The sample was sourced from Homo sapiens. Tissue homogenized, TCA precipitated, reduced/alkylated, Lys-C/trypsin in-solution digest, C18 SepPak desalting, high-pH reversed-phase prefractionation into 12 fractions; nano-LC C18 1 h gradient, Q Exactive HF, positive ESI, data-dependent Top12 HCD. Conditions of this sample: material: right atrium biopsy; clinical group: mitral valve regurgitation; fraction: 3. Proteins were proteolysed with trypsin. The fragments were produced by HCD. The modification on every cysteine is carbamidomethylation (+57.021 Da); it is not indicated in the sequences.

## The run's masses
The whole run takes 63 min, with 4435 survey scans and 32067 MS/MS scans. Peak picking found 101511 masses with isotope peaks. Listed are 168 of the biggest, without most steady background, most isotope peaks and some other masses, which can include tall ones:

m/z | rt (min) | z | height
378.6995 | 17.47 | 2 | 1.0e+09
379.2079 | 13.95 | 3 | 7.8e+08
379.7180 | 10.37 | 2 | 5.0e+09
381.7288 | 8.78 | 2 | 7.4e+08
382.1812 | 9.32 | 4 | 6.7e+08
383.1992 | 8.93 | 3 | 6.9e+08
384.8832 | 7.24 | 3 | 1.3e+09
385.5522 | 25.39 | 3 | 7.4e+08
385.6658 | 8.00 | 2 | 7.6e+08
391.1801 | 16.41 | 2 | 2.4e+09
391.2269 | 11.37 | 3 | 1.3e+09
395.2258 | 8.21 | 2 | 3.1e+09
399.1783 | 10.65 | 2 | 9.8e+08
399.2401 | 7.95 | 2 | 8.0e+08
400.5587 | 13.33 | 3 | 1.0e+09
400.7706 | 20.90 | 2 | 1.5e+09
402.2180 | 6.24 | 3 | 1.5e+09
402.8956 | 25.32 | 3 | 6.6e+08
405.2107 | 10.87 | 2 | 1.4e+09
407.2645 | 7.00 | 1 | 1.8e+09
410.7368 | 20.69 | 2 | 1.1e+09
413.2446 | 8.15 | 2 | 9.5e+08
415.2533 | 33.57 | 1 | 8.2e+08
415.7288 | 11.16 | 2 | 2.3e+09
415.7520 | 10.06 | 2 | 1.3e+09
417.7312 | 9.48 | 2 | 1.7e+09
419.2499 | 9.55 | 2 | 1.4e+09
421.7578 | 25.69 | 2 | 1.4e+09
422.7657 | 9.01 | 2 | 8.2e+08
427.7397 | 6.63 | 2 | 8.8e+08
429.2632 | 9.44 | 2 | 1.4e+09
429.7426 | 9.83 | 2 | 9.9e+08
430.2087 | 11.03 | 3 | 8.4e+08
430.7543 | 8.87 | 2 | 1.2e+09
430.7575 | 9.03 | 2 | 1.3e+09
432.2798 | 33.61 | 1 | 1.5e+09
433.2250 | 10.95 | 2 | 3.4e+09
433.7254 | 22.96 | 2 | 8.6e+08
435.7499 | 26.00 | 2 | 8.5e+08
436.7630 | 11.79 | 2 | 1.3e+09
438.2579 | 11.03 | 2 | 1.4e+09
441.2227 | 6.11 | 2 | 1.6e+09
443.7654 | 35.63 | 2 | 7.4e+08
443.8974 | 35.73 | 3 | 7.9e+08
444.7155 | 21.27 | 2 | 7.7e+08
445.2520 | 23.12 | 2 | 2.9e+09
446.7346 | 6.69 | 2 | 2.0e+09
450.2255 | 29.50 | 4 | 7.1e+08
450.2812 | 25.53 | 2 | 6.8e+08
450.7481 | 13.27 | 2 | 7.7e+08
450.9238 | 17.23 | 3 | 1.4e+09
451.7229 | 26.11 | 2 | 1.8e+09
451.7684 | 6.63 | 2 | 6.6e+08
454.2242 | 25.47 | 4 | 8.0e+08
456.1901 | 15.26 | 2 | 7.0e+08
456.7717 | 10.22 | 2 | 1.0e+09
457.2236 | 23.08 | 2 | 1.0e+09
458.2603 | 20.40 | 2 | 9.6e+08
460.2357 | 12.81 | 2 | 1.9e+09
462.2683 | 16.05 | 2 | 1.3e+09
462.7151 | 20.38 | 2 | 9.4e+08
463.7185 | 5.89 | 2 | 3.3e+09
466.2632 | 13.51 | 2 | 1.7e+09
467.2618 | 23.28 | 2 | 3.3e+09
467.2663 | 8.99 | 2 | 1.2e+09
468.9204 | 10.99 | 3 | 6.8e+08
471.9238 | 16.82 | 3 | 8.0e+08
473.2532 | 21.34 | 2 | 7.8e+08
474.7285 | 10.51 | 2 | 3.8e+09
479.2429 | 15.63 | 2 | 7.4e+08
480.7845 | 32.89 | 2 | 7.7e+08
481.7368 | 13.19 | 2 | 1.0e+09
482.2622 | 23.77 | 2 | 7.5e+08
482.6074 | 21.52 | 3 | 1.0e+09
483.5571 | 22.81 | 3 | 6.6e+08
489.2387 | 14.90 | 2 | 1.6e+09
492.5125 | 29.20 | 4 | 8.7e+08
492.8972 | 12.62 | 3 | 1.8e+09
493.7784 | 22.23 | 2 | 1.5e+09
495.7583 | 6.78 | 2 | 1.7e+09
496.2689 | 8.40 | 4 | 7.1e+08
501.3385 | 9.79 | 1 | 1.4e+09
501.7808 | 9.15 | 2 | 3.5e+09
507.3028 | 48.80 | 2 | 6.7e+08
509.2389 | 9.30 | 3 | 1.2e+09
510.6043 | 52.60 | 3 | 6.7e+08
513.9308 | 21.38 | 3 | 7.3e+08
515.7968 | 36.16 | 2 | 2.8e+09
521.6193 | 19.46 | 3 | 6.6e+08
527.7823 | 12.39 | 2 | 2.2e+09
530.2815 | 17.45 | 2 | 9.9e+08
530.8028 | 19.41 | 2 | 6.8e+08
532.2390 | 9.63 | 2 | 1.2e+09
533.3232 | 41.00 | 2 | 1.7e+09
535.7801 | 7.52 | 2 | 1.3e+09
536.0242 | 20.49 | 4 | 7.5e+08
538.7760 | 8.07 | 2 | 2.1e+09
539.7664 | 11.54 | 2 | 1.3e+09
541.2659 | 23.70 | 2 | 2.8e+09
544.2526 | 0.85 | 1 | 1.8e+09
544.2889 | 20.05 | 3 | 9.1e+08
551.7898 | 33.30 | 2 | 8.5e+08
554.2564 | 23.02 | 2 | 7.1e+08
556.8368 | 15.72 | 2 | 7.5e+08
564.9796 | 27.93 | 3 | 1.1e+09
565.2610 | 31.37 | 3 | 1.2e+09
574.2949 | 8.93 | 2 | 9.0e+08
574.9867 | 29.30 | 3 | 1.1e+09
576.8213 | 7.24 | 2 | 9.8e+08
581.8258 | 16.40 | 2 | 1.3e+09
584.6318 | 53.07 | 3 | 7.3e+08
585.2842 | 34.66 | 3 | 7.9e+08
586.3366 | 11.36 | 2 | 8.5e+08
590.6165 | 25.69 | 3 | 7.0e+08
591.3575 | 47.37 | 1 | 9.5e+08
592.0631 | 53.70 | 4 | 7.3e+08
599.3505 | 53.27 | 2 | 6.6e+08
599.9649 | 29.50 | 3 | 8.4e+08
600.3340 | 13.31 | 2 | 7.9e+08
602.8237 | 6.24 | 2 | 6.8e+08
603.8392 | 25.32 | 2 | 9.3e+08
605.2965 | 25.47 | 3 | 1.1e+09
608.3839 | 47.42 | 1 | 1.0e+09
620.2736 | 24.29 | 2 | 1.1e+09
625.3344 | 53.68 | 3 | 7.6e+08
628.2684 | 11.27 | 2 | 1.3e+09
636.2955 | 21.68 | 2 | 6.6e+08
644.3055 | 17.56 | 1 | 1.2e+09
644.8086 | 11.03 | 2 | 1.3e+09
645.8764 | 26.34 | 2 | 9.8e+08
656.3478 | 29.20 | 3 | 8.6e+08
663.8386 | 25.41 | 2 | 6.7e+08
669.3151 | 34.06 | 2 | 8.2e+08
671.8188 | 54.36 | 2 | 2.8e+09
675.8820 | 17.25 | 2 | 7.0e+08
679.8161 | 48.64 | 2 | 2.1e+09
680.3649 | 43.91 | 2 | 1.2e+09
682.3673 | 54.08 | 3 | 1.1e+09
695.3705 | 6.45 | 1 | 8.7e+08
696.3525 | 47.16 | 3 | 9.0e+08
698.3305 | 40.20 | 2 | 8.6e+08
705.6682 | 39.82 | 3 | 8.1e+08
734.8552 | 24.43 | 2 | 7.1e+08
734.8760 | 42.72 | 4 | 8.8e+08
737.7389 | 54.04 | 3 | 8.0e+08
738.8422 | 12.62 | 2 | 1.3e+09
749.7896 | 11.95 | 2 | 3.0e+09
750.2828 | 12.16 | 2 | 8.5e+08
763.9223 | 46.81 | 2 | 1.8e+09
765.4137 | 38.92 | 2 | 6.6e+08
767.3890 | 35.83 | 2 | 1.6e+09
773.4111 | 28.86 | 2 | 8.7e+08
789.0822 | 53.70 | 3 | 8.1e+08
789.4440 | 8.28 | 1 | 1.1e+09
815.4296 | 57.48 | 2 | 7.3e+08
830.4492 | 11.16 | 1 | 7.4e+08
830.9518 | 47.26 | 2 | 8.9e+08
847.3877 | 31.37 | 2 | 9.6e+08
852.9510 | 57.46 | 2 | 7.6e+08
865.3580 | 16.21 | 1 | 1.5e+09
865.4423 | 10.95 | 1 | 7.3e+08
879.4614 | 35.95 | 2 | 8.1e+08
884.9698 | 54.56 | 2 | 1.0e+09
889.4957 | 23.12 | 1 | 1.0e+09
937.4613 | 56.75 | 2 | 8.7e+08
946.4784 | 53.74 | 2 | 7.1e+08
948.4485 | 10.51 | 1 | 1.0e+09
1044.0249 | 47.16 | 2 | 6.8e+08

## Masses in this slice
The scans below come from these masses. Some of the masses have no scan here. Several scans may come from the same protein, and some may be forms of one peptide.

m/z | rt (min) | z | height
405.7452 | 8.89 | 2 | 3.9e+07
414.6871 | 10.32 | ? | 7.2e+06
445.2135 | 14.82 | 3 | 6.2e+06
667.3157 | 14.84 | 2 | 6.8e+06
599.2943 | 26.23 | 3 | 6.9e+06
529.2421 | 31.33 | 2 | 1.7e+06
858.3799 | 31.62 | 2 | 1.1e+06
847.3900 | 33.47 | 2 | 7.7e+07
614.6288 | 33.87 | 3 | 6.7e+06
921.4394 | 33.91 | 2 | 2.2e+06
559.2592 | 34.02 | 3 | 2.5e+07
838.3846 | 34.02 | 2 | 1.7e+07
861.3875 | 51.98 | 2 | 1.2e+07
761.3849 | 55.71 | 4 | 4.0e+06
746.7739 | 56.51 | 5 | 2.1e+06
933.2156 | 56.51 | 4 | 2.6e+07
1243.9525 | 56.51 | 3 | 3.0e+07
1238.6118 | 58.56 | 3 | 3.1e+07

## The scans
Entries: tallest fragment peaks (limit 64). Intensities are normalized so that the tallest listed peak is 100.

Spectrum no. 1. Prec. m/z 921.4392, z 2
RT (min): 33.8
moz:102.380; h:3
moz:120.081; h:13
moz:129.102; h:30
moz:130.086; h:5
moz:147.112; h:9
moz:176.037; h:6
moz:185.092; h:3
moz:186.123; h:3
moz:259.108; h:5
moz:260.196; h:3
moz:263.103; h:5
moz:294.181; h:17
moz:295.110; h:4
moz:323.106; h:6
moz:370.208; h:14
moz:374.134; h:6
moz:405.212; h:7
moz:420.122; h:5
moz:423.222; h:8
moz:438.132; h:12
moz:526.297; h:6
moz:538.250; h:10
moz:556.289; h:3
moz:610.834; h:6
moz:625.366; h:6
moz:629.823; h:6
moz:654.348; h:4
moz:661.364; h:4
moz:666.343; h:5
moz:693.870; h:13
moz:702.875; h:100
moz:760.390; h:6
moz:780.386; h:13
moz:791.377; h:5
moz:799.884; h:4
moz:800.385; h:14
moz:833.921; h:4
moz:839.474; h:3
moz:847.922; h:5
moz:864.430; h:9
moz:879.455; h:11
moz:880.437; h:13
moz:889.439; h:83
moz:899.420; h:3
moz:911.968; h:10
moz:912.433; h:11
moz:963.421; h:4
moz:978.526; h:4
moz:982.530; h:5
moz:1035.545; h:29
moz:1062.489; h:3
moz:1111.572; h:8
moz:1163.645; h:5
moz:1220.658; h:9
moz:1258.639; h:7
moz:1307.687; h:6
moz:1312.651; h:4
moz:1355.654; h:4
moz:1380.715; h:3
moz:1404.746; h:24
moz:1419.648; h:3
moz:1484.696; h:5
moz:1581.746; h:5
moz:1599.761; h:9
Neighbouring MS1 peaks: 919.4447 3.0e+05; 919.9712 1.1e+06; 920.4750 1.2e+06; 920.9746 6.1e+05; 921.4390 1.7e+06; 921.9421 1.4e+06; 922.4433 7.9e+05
Peptide matches:
* [+27.9949]-M[+15.9949]FDPSGKGVVNKDEFK (highly likely, 85%)
Protein: Myosin regulatory light chain 2, atrial isoform (MYL7, Q01449)
Labelled peaks:
120.08	immonium F
129.10	y(1)-H2O+
130.09	y(1)-NH3+
147.11	y(1)+
176.04	b(1)+
185.09	PS internal
186.12	GK internal
259.11	b(2)-CH4SO+
263.10	FD internal
294.18	y(2)+
295.11	a(2)+
323.11	b(2)+
370.21	PSGK internal
374.13	b(3)-CH4SO+
405.21	y(3)-H2O+
420.12	b(3)-H2O+
423.22	y(3)+
438.13	b(3)+
526.30	PSGKGV internal
538.25	y(4)+
610.83	y(11)++
654.35	y(12)++
666.34	y(5)+
693.87	y(13)-H2O++
702.88	y(13)++
760.39	y(14)++
780.39	y(6)+
833.92	y(15)++
879.46	y(7)+
889.44	p-CH4SO++
899.42	b(9)-CH4SO+
912.43	p-H2O++
963.42	b(9)+
978.53	y(8)+
1035.55	y(9)+
1062.49	b(10)+
1163.65	y(10)+
1220.66	y(11)+
1307.69	y(12)+
1355.65	b(13)-CH4SO+
1404.75	y(13)+
1419.65	b(13)+
1484.70	b(14)-CH4SO+

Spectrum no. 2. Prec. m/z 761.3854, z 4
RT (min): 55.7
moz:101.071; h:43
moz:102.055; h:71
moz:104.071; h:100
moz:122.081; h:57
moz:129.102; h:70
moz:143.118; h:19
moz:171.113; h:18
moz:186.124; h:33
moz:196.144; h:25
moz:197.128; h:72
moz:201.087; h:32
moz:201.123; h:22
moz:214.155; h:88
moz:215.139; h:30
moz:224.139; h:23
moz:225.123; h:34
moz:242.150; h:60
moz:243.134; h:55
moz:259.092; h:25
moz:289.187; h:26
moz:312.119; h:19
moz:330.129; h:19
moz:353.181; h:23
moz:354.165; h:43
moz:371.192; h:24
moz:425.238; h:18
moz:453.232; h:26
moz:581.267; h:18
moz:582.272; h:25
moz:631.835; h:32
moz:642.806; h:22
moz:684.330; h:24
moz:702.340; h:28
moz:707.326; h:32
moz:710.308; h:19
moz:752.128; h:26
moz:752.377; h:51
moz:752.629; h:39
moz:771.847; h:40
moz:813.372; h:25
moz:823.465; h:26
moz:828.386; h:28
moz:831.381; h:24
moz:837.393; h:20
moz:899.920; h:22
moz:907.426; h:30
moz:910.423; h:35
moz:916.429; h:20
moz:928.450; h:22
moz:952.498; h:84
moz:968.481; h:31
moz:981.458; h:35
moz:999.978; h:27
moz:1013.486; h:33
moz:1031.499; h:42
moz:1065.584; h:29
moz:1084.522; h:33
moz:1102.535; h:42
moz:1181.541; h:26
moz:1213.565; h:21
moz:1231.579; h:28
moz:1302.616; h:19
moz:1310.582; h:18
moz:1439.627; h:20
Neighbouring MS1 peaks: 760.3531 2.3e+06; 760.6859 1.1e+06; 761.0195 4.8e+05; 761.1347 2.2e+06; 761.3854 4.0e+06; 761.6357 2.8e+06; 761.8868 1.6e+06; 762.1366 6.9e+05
Peptide matches: not identified

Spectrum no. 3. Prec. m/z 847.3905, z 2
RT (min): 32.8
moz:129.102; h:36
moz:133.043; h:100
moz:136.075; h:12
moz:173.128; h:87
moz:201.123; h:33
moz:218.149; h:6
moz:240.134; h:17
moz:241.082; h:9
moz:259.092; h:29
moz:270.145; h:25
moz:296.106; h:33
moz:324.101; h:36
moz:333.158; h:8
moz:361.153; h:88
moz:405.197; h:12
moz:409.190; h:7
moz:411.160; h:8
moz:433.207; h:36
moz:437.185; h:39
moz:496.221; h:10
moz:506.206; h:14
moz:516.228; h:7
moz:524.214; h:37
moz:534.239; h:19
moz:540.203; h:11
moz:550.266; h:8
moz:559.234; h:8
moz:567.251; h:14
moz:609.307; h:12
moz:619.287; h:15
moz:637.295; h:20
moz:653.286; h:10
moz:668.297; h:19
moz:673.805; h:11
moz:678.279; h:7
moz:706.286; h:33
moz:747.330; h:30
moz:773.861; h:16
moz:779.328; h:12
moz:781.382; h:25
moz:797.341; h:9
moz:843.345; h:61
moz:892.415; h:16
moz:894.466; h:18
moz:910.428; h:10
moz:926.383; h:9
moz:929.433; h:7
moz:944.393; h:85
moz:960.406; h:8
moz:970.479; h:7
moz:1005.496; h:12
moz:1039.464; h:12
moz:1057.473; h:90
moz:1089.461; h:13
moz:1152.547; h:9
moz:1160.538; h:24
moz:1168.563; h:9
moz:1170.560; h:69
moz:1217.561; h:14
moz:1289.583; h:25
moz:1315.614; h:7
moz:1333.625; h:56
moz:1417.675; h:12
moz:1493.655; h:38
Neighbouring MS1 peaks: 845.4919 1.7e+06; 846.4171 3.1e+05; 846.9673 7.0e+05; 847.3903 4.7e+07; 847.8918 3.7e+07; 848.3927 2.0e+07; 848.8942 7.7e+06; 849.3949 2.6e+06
Peptide matches:
* SLCYIITHGDEKEE (almost certain, 99%)
Protein: Myosin regulatory light chain 2, atrial isoform (MYL7, Q01449)
Labelled peaks:
133.04	immonium C(cam)
136.08	immonium Y
173.13	a(2)+
201.12	b(2)+
259.09	y(2)-H2O+
296.11	CY-CO internal
324.10	CY internal
333.16	a(3)+
361.15	b(3)+
405.20	y(3)+
411.16	THGD internal
437.19	LCY internal
496.22	a(4)+
506.21	b(4)-H2O+
516.23	y(4)-H2O+
524.21	b(4)+
534.24	y(4)+
550.27	LCYI internal
609.31	a(5)+
619.29	b(5)-H2O+
637.30	b(5)+
706.29	y(6)+
747.33	y(12)++
773.86	b(13)++
843.35	y(7)+
926.38	y(8)-H2O+
944.39	y(8)+
970.48	b(8)-H2O+
1039.46	y(9)-H2O+
1057.47	y(9)+
1152.55	y(10)-H2O+
1160.54	b(10)+
1170.56	y(10)+
1289.58	b(11)+
1315.61	y(11)-H2O+
1333.63	y(11)+
1417.68	b(12)+
1493.66	y(12)+

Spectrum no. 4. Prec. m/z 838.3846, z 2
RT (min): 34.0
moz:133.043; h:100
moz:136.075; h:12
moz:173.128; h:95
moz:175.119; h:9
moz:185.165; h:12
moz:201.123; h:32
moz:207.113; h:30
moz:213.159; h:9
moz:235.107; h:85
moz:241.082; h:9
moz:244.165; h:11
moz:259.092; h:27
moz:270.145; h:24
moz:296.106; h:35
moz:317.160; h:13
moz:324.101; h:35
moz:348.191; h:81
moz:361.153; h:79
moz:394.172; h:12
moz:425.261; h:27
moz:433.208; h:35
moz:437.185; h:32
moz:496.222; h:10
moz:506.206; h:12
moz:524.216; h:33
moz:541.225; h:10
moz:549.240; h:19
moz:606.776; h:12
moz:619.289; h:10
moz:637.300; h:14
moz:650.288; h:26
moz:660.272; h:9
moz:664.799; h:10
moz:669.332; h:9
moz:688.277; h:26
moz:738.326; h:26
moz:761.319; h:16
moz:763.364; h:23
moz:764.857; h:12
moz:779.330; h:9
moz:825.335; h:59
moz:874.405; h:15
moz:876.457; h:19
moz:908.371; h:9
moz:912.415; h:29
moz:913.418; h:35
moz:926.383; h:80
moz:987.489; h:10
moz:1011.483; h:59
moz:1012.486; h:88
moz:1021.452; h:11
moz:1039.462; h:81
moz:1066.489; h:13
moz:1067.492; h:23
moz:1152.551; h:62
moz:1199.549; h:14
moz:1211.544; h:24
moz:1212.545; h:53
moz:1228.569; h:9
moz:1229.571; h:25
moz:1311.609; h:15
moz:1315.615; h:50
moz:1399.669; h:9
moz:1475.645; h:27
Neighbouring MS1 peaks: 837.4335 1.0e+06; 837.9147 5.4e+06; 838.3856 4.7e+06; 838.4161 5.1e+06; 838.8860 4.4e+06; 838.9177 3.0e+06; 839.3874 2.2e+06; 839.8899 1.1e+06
Compared with scan 3, the neutral mass is about 18.01 Da lighter. The peaks in common include that scan's b(2)+, b(3)+, b(4)+ and b(5)+. Moved by the same mass, divided by the ion's charge: that scan's b(12)+ to 1399.67, b(13)++ to 764.86, y(6)+ to 688.28, y(7)+ to 825.34, y(8)+ to 926.38.
Peptide matches:
* SLCYIITHGD[-18.0106]EKEE (about even, 50%)
* SLCYIITHGDEKE[-18.0106]E (less likely, 25%)
* SLCYIITHGDE[-18.0106]KEE (less likely, 10%)
Protein: Myosin regulatory light chain 2, atrial isoform (MYL7, Q01449)
Labelled peaks (top candidate):
133.04	immonium C(cam)
136.08	immonium Y
173.13	a(2)+
201.12	b(2)+
259.09	y(2)-H2O+
296.11	CY-CO internal
324.10	CY internal
361.15	b(3)+
437.19	LCY internal
496.22	a(4)+
506.21	b(4)-H2O+
524.22	b(4)+
619.29	b(5)-H2O+
637.30	b(5)+
688.28	y(6)+
738.33	y(12)++
764.86	b(13)++
825.34	y(7)+
908.37	y(8)-H2O+
926.38	y(8)+
1021.45	y(9)-H2O+
1039.46	y(9)+
1152.55	y(10)+
1315.62	y(11)+
1399.67	b(12)+
1475.65	y(12)+

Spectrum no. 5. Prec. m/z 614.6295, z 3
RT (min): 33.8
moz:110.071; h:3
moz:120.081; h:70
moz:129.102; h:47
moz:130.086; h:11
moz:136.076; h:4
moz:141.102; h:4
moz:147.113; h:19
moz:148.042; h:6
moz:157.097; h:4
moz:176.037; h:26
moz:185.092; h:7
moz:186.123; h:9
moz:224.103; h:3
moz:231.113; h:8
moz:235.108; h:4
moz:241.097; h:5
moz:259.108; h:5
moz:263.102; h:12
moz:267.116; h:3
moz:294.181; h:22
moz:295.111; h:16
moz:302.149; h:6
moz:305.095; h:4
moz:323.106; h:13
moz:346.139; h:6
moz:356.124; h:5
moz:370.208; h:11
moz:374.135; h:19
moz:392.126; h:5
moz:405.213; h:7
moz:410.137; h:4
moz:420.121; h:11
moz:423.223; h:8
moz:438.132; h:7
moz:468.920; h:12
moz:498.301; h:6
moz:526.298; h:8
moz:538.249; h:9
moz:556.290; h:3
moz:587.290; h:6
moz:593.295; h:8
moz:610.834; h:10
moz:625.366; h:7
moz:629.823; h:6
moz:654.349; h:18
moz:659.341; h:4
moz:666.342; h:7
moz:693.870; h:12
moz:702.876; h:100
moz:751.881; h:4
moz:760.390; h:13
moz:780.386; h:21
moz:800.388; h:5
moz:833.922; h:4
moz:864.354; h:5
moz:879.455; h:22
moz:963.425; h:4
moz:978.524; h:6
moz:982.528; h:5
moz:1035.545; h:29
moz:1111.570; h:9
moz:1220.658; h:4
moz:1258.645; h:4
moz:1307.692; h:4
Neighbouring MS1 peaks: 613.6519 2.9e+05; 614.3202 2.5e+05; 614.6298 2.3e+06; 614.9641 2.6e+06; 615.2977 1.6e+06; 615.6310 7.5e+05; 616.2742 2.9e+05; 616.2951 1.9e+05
Same neutral mass as scan 1, at another charge and at about the same time. Recurring here: scan 1's y(9)+, y(11)+, y(11)++, y(12)+, y(12)++, y(13)++, y(14)++ and y(15)++.
Peptide matches:
* [+27.9949]-M[+15.9949]FDPSGKGVVNKDEFK (highly likely, 90%)
Protein: Myosin regulatory light chain 2, atrial isoform (MYL7, Q01449)
Labelled peaks:
120.08	immonium F
129.10	y(1)-H2O+
130.09	y(1)-NH3+
147.11	y(1)+
148.04	a(1)+
157.10	GV internal
176.04	b(1)+
185.09	PS internal
186.12	GK internal
235.11	FD-CO internal
259.11	b(2)-CH4SO+
263.10	FD internal
294.18	y(2)+
295.11	a(2)+
305.10	b(2)-H2O+
323.11	b(2)+
370.21	PSGK internal
374.14	b(3)-CH4SO+
405.21	y(3)-H2O+
410.14	a(3)+
420.12	b(3)-H2O+
423.22	y(3)+
438.13	b(3)+
468.92	y(13)+++
526.30	PSGKGV internal
538.25	y(4)+
593.30	p-CH4SO+++
610.83	y(11)++
654.35	y(12)++
666.34	y(5)+
693.87	y(13)-H2O++
702.88	y(13)++
751.88	y(14)-NH3++
760.39	y(14)++
780.39	y(6)+
833.92	y(15)++
864.35	b(8)+
879.46	y(7)+
963.43	b(9)+
978.52	y(8)+
1035.55	y(9)+
1220.66	y(11)+
1307.69	y(12)+

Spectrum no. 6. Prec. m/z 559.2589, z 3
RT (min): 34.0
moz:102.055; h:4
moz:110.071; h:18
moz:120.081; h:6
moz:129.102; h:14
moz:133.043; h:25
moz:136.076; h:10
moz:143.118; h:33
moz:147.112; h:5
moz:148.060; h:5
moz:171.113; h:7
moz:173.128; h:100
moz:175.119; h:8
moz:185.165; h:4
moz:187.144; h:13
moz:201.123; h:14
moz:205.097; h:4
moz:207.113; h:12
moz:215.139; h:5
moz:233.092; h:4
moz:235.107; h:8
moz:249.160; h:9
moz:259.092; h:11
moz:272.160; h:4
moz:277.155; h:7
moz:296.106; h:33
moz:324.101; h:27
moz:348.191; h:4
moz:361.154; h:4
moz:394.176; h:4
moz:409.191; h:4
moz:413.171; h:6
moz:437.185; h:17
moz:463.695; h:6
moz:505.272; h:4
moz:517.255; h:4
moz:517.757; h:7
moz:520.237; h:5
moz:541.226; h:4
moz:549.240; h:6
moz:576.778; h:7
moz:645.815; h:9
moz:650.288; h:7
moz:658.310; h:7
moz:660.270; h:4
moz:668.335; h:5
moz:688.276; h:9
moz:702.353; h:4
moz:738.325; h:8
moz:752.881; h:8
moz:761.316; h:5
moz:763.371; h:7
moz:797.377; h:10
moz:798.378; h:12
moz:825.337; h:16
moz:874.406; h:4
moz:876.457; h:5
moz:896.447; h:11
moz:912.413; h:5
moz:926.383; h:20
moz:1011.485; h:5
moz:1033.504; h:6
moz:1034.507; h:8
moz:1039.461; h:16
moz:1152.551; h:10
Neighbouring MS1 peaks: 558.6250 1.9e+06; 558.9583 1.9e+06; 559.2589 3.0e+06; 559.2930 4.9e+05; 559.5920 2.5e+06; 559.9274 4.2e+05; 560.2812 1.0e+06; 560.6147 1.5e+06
Against scan 3, this peptide measures about 18.01 Da lighter. Recurring here: scan 3's b(2)+ and b(3)+. Moved by the same mass: scan 3's y(6)+ to 688.28, y(7)+ to 825.34, y(8)+ to 926.38, y(9)+ to 1039.46, y(10)+ to 1152.55.
Peptide matches:
* SLCYIITHGD[-18.0106]EKEE (more likely than not, 65%)
* SLCYIITHGDE[-18.0106]KEE (less likely, 15%)
* SLCYIITHGDEKE[-18.0106]E (less likely, 10%)
Protein: Myosin regulatory light chain 2, atrial isoform (MYL7, Q01449)
Labelled peaks (top candidate):
102.06	immonium E
110.07	immonium H
133.04	immonium C(cam)
136.08	immonium Y
148.06	y(1)+
173.13	a(2)+
187.14	IT-CO internal
201.12	b(2)+
215.14	IT internal
249.16	YI-CO internal
259.09	y(2)-H2O+
277.16	YI internal
296.11	CY-CO internal
324.10	CY internal
361.15	b(3)+
413.17	y(7)++
437.19	LCY internal
463.70	y(8)++
520.24	y(9)++
576.78	y(10)++
658.31	y(11)++
688.28	y(6)+
738.33	y(12)++
825.34	y(7)+
926.38	y(8)+
1039.46	y(9)+
1152.55	y(10)+

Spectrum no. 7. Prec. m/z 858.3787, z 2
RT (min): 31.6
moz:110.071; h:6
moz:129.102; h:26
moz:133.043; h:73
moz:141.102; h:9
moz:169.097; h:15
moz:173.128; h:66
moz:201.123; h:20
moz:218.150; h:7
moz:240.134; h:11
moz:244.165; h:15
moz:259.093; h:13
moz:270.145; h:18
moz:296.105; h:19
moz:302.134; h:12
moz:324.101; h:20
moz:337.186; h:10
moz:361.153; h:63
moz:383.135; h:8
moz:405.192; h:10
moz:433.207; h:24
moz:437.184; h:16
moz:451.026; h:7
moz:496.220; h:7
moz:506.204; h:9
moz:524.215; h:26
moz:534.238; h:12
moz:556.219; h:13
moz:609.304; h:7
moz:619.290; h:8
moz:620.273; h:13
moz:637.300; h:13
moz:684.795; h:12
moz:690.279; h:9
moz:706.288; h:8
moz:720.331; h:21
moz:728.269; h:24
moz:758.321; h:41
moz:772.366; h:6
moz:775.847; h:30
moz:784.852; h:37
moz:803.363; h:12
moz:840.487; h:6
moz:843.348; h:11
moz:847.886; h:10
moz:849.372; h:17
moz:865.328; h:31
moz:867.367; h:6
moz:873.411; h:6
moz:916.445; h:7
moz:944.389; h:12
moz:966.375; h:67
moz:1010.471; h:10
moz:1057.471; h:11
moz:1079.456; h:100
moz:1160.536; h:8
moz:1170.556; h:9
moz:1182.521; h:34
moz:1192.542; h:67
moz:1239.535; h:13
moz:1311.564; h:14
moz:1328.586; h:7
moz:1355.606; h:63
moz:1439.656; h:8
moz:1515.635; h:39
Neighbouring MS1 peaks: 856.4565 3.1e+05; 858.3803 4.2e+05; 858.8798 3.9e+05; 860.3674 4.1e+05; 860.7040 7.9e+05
Peptide matches: unassigned

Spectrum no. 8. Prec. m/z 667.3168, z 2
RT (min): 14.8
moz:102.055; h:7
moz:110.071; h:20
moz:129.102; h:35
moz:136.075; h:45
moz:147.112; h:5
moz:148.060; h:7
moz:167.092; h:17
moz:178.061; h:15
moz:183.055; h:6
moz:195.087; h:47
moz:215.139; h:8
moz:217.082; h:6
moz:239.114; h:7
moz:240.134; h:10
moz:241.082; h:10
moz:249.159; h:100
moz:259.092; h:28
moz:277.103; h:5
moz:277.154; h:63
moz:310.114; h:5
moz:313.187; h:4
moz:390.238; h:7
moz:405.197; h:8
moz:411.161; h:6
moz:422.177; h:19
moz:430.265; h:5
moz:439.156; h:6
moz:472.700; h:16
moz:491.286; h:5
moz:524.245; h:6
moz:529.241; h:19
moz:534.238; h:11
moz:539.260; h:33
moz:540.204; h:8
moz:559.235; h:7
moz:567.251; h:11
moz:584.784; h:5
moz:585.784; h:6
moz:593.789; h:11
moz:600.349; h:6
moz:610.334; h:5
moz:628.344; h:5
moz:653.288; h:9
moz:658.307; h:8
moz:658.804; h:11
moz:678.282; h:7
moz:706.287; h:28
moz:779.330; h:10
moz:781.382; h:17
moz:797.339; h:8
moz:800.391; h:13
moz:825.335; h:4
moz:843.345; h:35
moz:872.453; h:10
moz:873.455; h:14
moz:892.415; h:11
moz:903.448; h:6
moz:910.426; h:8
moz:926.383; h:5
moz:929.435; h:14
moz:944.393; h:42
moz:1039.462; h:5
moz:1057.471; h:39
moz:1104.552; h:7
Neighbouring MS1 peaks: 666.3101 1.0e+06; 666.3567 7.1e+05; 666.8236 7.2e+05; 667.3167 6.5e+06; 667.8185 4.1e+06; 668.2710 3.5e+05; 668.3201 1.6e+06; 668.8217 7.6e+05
Against scan 3, this peptide measures about 360.15 Da lighter. Recurring here: scan 3's y(3)+, y(4)+, y(6)+, y(7)+, y(8)+ and y(9)+. Shifted by that mass, divided by the ion's charge: scan 3's b(5)+ to 277.15 (b(2)+ here), b(10)+ to 800.39 (b(7)+ here), b(11)+ to 929.44 (b(8)+ here), b(13)++ to 593.79 (b(10)++ here).
Peptide matches:
* YIITHGDEKEE (almost certain, 99%)
Protein: Myosin regulatory light chain 2, atrial isoform (MYL7, Q01449)
Labelled peaks:
102.06	immonium E
110.07	immonium H
136.08	immonium Y
148.06	y(1)+
167.09	HG-CO internal
195.09	HG internal
215.14	IT internal
239.11	TH internal
249.16	a(2)+
259.09	y(2)-H2O+
277.10	y(2)+
277.15	b(2)+
310.11	HGD internal
390.24	b(3)+
405.20	y(3)+
411.16	THGD internal
422.18	y(7)++
439.16	HGDE internal
472.70	y(8)++
491.29	b(4)+
529.24	y(9)++
534.24	y(4)+
584.78	b(10)-H2O++
585.78	y(10)++
593.79	b(10)++
600.35	a(5)+
610.33	b(5)-H2O+
628.34	b(5)+
658.31	p-H2O++
658.80	p-NH3++
706.29	y(6)+
800.39	b(7)+
825.34	y(7)-H2O+
843.35	y(7)+
926.38	y(8)-H2O+
929.44	b(8)+
944.39	y(8)+
1039.46	y(9)-H2O+
1057.47	y(9)+

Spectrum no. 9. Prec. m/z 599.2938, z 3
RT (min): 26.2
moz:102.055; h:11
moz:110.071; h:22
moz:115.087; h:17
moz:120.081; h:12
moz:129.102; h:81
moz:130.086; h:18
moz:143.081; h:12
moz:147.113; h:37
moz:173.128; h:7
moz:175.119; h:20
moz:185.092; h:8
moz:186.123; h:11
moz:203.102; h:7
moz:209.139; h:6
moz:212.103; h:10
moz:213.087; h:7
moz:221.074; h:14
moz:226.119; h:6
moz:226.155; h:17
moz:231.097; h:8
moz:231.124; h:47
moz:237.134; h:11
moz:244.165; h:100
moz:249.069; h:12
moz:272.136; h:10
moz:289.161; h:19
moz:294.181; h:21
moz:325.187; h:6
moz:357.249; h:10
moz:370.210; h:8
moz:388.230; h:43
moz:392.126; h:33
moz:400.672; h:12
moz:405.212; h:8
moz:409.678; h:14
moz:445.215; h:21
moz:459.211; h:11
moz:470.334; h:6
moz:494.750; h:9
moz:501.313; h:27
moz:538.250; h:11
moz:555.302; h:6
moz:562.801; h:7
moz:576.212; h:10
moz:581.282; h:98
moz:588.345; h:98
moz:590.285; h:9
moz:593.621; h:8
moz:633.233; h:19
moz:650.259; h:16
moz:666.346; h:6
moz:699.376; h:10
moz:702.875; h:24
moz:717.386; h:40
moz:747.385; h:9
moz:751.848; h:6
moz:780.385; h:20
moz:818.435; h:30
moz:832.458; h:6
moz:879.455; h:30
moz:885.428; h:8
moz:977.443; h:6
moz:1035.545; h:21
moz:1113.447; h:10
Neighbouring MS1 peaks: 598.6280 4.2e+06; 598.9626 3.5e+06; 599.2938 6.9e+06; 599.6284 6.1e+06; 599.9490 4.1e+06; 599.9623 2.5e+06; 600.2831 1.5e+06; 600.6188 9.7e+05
Relative to scan 1, this peptide measures about 46.00 Da lighter. Recurring here: that scan's y(1)+, y(2)+, y(4)+, y(5)+, y(6)+, y(7)+, y(9)+ and y(13)++. Moved by the same mass: scan 1's b(3)+ to 392.13.
Peptide matches:
* M[+15.9949]FD[-18.0106]PSGKGVVNKDEFK (highly likely, 90%)
Protein: Myosin regulatory light chain 2, atrial isoform (MYL7, Q01449)
Labelled peaks:
102.06	immonium E
120.08	immonium F
129.10	y(1)-H2O+
130.09	y(1)-NH3+
147.11	y(1)+
294.18	y(2)+
370.21	PSGK internal
392.13	b(3)+
400.67	b(8)-H2O++
405.21	y(3)-H2O+
409.68	b(8)++
459.21	b(9)++
538.25	y(4)+
576.21	b(5)+
593.62	p-NH3+++
633.23	b(6)+
666.35	y(5)+
702.88	y(13)++
751.85	b(14)++
780.39	y(6)+
879.46	y(7)+
1035.55	y(9)+

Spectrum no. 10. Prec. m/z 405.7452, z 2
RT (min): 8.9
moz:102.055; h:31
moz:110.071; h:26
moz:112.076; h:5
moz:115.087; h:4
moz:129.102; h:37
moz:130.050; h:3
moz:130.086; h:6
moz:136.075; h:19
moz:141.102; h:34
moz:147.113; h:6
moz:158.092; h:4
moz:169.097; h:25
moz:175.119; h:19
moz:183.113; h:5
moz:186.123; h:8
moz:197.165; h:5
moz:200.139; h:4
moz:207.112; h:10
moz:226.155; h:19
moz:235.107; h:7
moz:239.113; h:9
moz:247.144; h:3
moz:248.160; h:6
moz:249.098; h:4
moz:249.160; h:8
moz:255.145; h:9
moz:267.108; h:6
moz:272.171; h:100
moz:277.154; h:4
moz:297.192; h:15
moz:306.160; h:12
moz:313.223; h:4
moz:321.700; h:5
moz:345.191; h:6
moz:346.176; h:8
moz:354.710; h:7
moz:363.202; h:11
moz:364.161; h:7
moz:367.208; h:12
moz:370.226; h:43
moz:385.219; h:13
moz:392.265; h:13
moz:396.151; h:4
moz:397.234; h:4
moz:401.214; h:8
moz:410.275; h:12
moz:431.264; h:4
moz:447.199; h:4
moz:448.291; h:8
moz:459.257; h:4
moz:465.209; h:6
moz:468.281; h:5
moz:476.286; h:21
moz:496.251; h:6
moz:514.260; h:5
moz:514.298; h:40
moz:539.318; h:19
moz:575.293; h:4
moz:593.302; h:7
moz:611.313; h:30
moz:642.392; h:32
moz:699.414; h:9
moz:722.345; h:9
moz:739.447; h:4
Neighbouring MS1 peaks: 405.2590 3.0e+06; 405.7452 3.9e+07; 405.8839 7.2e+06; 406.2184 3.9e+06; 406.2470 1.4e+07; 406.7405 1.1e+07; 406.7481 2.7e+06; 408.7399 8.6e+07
Peptide matches:
* KPALEPR (highly likely, 95%)
Protein: Proteasome subunit beta type-10 (PSMB10, P40306)
Labelled peaks:
102.06	immonium E
158.09	y(1)-NH3+
175.12	y(1)+
226.16	b(2)+
255.15	y(2)-NH3+
272.17	y(2)+
297.19	b(3)+
392.27	b(4)-H2O+
397.23	p-NH3++
401.21	y(3)+
410.28	b(4)+
514.30	y(4)+
539.32	b(5)+

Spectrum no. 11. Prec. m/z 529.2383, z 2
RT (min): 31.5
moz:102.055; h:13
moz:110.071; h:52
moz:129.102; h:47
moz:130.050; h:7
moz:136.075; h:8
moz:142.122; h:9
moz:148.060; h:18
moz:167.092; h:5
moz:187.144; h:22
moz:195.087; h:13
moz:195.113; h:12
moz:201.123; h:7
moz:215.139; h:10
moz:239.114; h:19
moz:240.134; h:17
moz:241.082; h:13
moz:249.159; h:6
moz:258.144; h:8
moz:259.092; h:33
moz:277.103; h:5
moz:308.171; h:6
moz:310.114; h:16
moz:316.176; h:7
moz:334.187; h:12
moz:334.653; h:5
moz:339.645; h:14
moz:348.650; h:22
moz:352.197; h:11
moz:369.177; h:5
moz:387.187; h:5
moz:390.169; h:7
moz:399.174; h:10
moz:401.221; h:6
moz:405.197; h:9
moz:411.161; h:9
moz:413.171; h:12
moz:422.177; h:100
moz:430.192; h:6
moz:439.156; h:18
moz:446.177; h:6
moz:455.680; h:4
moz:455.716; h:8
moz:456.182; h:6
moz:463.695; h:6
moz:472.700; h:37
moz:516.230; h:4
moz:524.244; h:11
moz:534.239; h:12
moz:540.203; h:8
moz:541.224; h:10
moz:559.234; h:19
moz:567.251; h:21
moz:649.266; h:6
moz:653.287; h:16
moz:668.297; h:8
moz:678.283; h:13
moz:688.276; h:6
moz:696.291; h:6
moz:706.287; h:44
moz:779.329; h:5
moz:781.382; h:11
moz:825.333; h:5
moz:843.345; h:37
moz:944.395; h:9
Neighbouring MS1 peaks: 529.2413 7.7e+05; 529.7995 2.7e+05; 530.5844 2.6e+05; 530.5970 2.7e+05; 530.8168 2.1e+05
Compared with scan 8, the neutral mass is about 276.16 Da lighter. Recurring here: scan 8's y(2)+, y(3)+, y(4)+, y(6)+, y(7)+, y(7)++, y(8)+ and y(8)++. Moved by the same mass, divided by the ion's charge: that scan's b(7)+ to 524.24 (b(5)+ here), b(8)+ to 653.29 (b(6)+ here), b(10)++ to 455.72 (b(8)++ here).
Peptide matches:
* ITHGDEKEE (highly likely, 90%)
Protein: Myosin regulatory light chain 2, atrial isoform (MYL7, Q01449)
Labelled peaks:
102.06	immonium E
110.07	immonium H
130.05	y(1)-H2O+
148.06	y(1)+
167.09	HG-CO internal
187.14	a(2)+
195.09	HG internal
215.14	b(2)+
239.11	TH internal
240.13	EK-H2O internal
258.14	EK internal
259.09	y(2)-H2O+
277.10	y(2)+
310.11	HGD internal
334.19	b(3)-H2O+
352.20	b(3)+
387.19	y(3)-H2O+
405.20	y(3)+
411.16	THGD internal
413.17	y(7)-H2O++
422.18	y(7)++
430.19	GDEK internal
439.16	HGDE internal
455.72	b(8)++
463.70	y(8)-H2O++
472.70	y(8)++
516.23	y(4)-H2O+
524.24	b(5)+
534.24	y(4)+
649.27	y(5)+
653.29	b(6)+
688.28	y(6)-H2O+
706.29	y(6)+
781.38	b(7)+
825.33	y(7)-H2O+
843.35	y(7)+
944.40	y(8)+

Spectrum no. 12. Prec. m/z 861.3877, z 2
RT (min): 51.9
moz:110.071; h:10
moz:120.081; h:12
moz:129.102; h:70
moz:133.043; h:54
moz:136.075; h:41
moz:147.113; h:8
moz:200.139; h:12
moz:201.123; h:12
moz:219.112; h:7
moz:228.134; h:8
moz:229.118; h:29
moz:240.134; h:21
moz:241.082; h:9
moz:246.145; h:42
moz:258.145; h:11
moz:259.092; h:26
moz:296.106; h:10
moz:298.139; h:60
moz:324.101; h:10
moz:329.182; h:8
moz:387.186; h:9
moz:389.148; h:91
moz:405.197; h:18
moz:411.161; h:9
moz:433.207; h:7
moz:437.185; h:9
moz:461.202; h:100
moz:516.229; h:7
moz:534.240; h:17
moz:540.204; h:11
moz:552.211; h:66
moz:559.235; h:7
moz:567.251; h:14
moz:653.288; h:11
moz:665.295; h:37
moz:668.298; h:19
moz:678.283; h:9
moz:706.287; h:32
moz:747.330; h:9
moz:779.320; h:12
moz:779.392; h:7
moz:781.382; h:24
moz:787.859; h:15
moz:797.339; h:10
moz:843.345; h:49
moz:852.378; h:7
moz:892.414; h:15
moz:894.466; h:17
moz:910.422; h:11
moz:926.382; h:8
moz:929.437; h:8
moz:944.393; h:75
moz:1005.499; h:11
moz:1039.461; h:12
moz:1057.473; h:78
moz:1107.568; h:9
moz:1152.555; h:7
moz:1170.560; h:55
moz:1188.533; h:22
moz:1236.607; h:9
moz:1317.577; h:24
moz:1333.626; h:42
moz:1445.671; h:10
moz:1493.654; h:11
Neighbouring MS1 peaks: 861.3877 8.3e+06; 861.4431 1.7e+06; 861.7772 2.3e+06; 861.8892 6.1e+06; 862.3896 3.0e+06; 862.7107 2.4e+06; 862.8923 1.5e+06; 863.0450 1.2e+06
Relative to scan 3, this peptide measures about 27.99 Da heavier. The peaks in common include that scan's y(6)+, y(7)+, y(8)+, y(9)+, y(10)+, y(11)+, y(12)+ and y(12)++. Shifted by that mass: scan 3's b(2)+ to 229.12, b(3)+ to 389.15, b(4)+ to 552.21, b(5)+ to 665.30, b(10)+ to 1188.53.
Peptide matches:
* [+27.9949]-SLCYIITHGDEKEE (more likely than not, 75%)
* S[+27.9949]LCYIITHGDEKEE (less likely, 15%)
Protein: Myosin regulatory light chain 2, atrial isoform (MYL7, Q01449)
Labelled peaks (top candidate):
110.07	immonium H
133.04	immonium C(cam)
136.08	immonium Y
201.12	a(2)+
229.12	b(2)+
240.13	EK-H2O internal
258.15	EK internal
259.09	y(2)-H2O+
296.11	CY-CO internal
324.10	CY internal
387.19	y(3)-H2O+
389.15	b(3)+
405.20	y(3)+
411.16	THGD internal
437.19	LCY internal
516.23	y(4)-H2O+
534.24	y(4)+
552.21	b(4)+
665.30	b(5)+
706.29	y(6)+
747.33	y(12)++
787.86	b(13)++
843.35	y(7)+
852.38	p-H2O++
926.38	y(8)-H2O+
944.39	y(8)+
1039.46	y(9)-H2O+
1057.47	y(9)+
1152.56	y(10)-H2O+
1170.56	y(10)+
1188.53	b(10)+
1317.58	b(11)+
1333.63	y(11)+
1445.67	b(12)+
1493.65	y(12)+

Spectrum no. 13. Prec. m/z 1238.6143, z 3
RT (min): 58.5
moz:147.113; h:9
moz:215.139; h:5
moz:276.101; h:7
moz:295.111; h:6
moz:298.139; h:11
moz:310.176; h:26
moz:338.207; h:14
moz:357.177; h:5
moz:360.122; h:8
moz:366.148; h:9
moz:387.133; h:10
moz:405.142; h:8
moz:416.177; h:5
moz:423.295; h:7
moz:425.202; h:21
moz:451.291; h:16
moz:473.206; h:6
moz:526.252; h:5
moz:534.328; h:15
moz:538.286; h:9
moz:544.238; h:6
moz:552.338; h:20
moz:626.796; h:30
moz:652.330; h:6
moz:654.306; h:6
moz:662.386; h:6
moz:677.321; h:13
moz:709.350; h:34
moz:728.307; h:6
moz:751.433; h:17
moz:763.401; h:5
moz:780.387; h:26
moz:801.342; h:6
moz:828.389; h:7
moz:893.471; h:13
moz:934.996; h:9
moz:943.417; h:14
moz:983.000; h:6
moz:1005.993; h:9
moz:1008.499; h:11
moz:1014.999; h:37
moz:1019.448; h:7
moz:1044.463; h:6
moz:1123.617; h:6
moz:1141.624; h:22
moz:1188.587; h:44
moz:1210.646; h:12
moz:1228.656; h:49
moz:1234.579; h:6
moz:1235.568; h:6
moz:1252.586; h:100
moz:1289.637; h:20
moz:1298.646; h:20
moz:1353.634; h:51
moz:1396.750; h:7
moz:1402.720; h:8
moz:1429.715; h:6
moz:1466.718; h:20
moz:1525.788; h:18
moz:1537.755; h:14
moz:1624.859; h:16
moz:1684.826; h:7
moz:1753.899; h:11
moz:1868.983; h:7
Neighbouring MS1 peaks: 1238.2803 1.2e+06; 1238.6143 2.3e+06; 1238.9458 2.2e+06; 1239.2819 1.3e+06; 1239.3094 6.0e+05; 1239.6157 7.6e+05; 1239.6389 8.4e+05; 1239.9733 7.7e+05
Peptide matches:
* QLLLTQADKFSPAEVEQMFALTPM[+15.9949]DLAGNIDYK (less likely, 35%)
Protein: Myosin regulatory light chain 2, atrial isoform (MYL7, Q01449), if the peptide is right
Labelled peaks:
147.11	y(1)+
215.14	LT internal
298.14	PAE internal
310.18	y(2)+
338.21	b(3)-NH3+
357.18	VEQ internal
360.12	PM[+15.9949]D internal
416.18	TQAD internal
425.20	y(3)+
451.29	b(4)-NH3+
473.21	PM[+15.9949]DL internal
526.25	PAEVE internal
538.29	y(4)+
552.34	b(5)-NH3+
626.80	y(11)++
652.33	y(5)+
654.31	PAEVEQ internal
677.32	y(12)++
709.35	y(6)+
751.43	b(7)-NH3+
763.40	b(14)-NH3++
780.39	y(7)+
893.47	y(8)+
1008.50	y(9)+
1141.62	b(10)-NH3+
1188.59	y(11)-CH4SO+
1228.66	b(11)-NH3+
1234.58	y(11)-H2O+
1235.57	y(11)-NH3+
1252.59	y(11)+
1289.64	y(12)-CH4SO+
1353.63	y(12)+
1396.75	b(13)-NH3+
1402.72	y(13)-CH4SO+
1466.72	y(13)+
1525.79	b(14)-NH3+
1537.76	y(14)+
1624.86	b(15)-NH3+
1684.83	y(15)+
1753.90	b(16)-NH3+

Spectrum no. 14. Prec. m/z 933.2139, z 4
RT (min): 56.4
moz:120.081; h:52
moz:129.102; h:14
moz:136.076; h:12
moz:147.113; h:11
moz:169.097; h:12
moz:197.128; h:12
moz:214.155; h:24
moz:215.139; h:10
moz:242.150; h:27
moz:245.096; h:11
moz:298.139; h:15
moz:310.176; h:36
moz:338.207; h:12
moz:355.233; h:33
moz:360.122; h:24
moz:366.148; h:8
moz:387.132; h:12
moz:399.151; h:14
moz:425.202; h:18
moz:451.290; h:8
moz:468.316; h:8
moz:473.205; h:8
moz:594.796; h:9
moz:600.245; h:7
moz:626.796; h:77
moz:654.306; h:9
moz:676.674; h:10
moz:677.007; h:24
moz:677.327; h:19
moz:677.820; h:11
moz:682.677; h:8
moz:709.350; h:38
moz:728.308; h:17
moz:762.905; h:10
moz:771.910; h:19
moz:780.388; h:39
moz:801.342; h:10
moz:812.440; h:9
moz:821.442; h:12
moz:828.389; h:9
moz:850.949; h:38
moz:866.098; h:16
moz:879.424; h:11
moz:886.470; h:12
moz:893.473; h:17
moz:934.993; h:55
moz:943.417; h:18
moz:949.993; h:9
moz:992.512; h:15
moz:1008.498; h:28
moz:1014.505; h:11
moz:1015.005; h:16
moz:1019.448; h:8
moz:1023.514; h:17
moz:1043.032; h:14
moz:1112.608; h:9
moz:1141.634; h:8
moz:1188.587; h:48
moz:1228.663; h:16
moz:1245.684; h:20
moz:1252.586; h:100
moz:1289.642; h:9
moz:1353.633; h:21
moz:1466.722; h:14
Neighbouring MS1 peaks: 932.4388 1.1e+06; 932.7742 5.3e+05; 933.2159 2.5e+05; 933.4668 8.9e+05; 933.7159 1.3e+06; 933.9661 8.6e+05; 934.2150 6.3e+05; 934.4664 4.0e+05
Peptide matches:
* QLLLTQADKFSPAEVEQM[+15.9949]FALTPM[+15.9949]DLAGNIDYK (almost certain, 99%)
Protein: Myosin regulatory light chain 2, atrial isoform (MYL7, Q01449)
Labelled peaks:
120.08	immonium F
129.10	y(1)-H2O+
136.08	immonium Y
147.11	y(1)+
169.10	PA internal
197.13	LT-H2O internal
214.16	a(2)+
215.14	LT internal
242.15	b(2)+
245.10	PM[+15.9949] internal
298.14	PAE internal
310.18	y(2)+
338.21	b(3)-NH3+
355.23	b(3)+
360.12	PM[+15.9949]D internal
366.15	M[+15.9949]FA internal
425.20	y(3)+
451.29	b(4)-NH3+
468.32	b(4)+
473.21	PM[+15.9949]DL internal
594.80	y(11)-CH4SO++
626.80	y(11)++
654.31	PAEVEQ internal
677.33	y(12)++
709.35	y(6)+
762.91	b(14)-H2O++
771.91	b(14)++
780.39	y(7)+
812.44	b(15)-H2O++
821.44	b(15)++
893.47	y(8)+
949.99	b(17)++
1008.50	y(9)+
1014.51	b(18)-H2O++
1015.01	b(18)-NH3++
1023.51	b(18)++
1188.59	y(11)-CH4SO+
1228.66	b(11)-NH3+
1245.68	b(11)+
1252.59	y(11)+
1289.64	y(12)-CH4SO+
1353.63	y(12)+
1466.72	y(13)+

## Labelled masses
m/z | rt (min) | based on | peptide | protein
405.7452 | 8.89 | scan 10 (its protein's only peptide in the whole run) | KPALEPR | PSMB10 (rests on one peptide)
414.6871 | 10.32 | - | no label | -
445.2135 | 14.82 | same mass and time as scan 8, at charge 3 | YIITHGDEKEE | MYL7
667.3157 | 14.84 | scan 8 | YIITHGDEKEE | MYL7
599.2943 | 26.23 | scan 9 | M[+15.9949]FD[-18.0106]PSGKGVVNKDEFK | MYL7
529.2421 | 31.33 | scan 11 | ITHGDEKEE | MYL7
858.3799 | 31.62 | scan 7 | no label | -
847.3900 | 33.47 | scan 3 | SLCYIITHGDEKEE | MYL7
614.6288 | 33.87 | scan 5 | [+27.9949]-M[+15.9949]FDPSGKGVVNKDEFK | MYL7
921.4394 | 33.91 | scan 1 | [+27.9949]-M[+15.9949]FDPSGKGVVNKDEFK | MYL7
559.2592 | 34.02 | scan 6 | SLCYIITHGD[-18.0106]EKEE (site uncertain) | MYL7
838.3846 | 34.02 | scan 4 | SLCYIITHGD[-18.0106]EKEE (site uncertain) | MYL7
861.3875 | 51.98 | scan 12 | [+27.9949]-SLCYIITHGDEKEE (site uncertain) | MYL7
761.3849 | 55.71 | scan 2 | no label | -
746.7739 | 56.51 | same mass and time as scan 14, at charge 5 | QLLLTQADKFSPAEVEQM[+15.9949]FALTPM[+15.9949]DLAGNIDYK | MYL7
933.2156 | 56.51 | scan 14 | QLLLTQADKFSPAEVEQM[+15.9949]FALTPM[+15.9949]DLAGNIDYK | MYL7
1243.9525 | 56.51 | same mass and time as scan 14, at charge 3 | QLLLTQADKFSPAEVEQM[+15.9949]FALTPM[+15.9949]DLAGNIDYK | MYL7
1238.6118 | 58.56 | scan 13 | QLLLTQADKFSPAEVEQMFALTPM[+15.9949]DLAGNIDYK (only a guess) | MYL7, if the peptide is right

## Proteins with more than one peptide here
- Scans 1, 3, 4, 5, 6, 8, 9, 11, 12 and 14: 5 peptides of Myosin regulatory light chain 2, atrial isoform (MYL7, Q01449). These scans cover residues 113-175 of its 175 residues. Scan 13 may belong here too.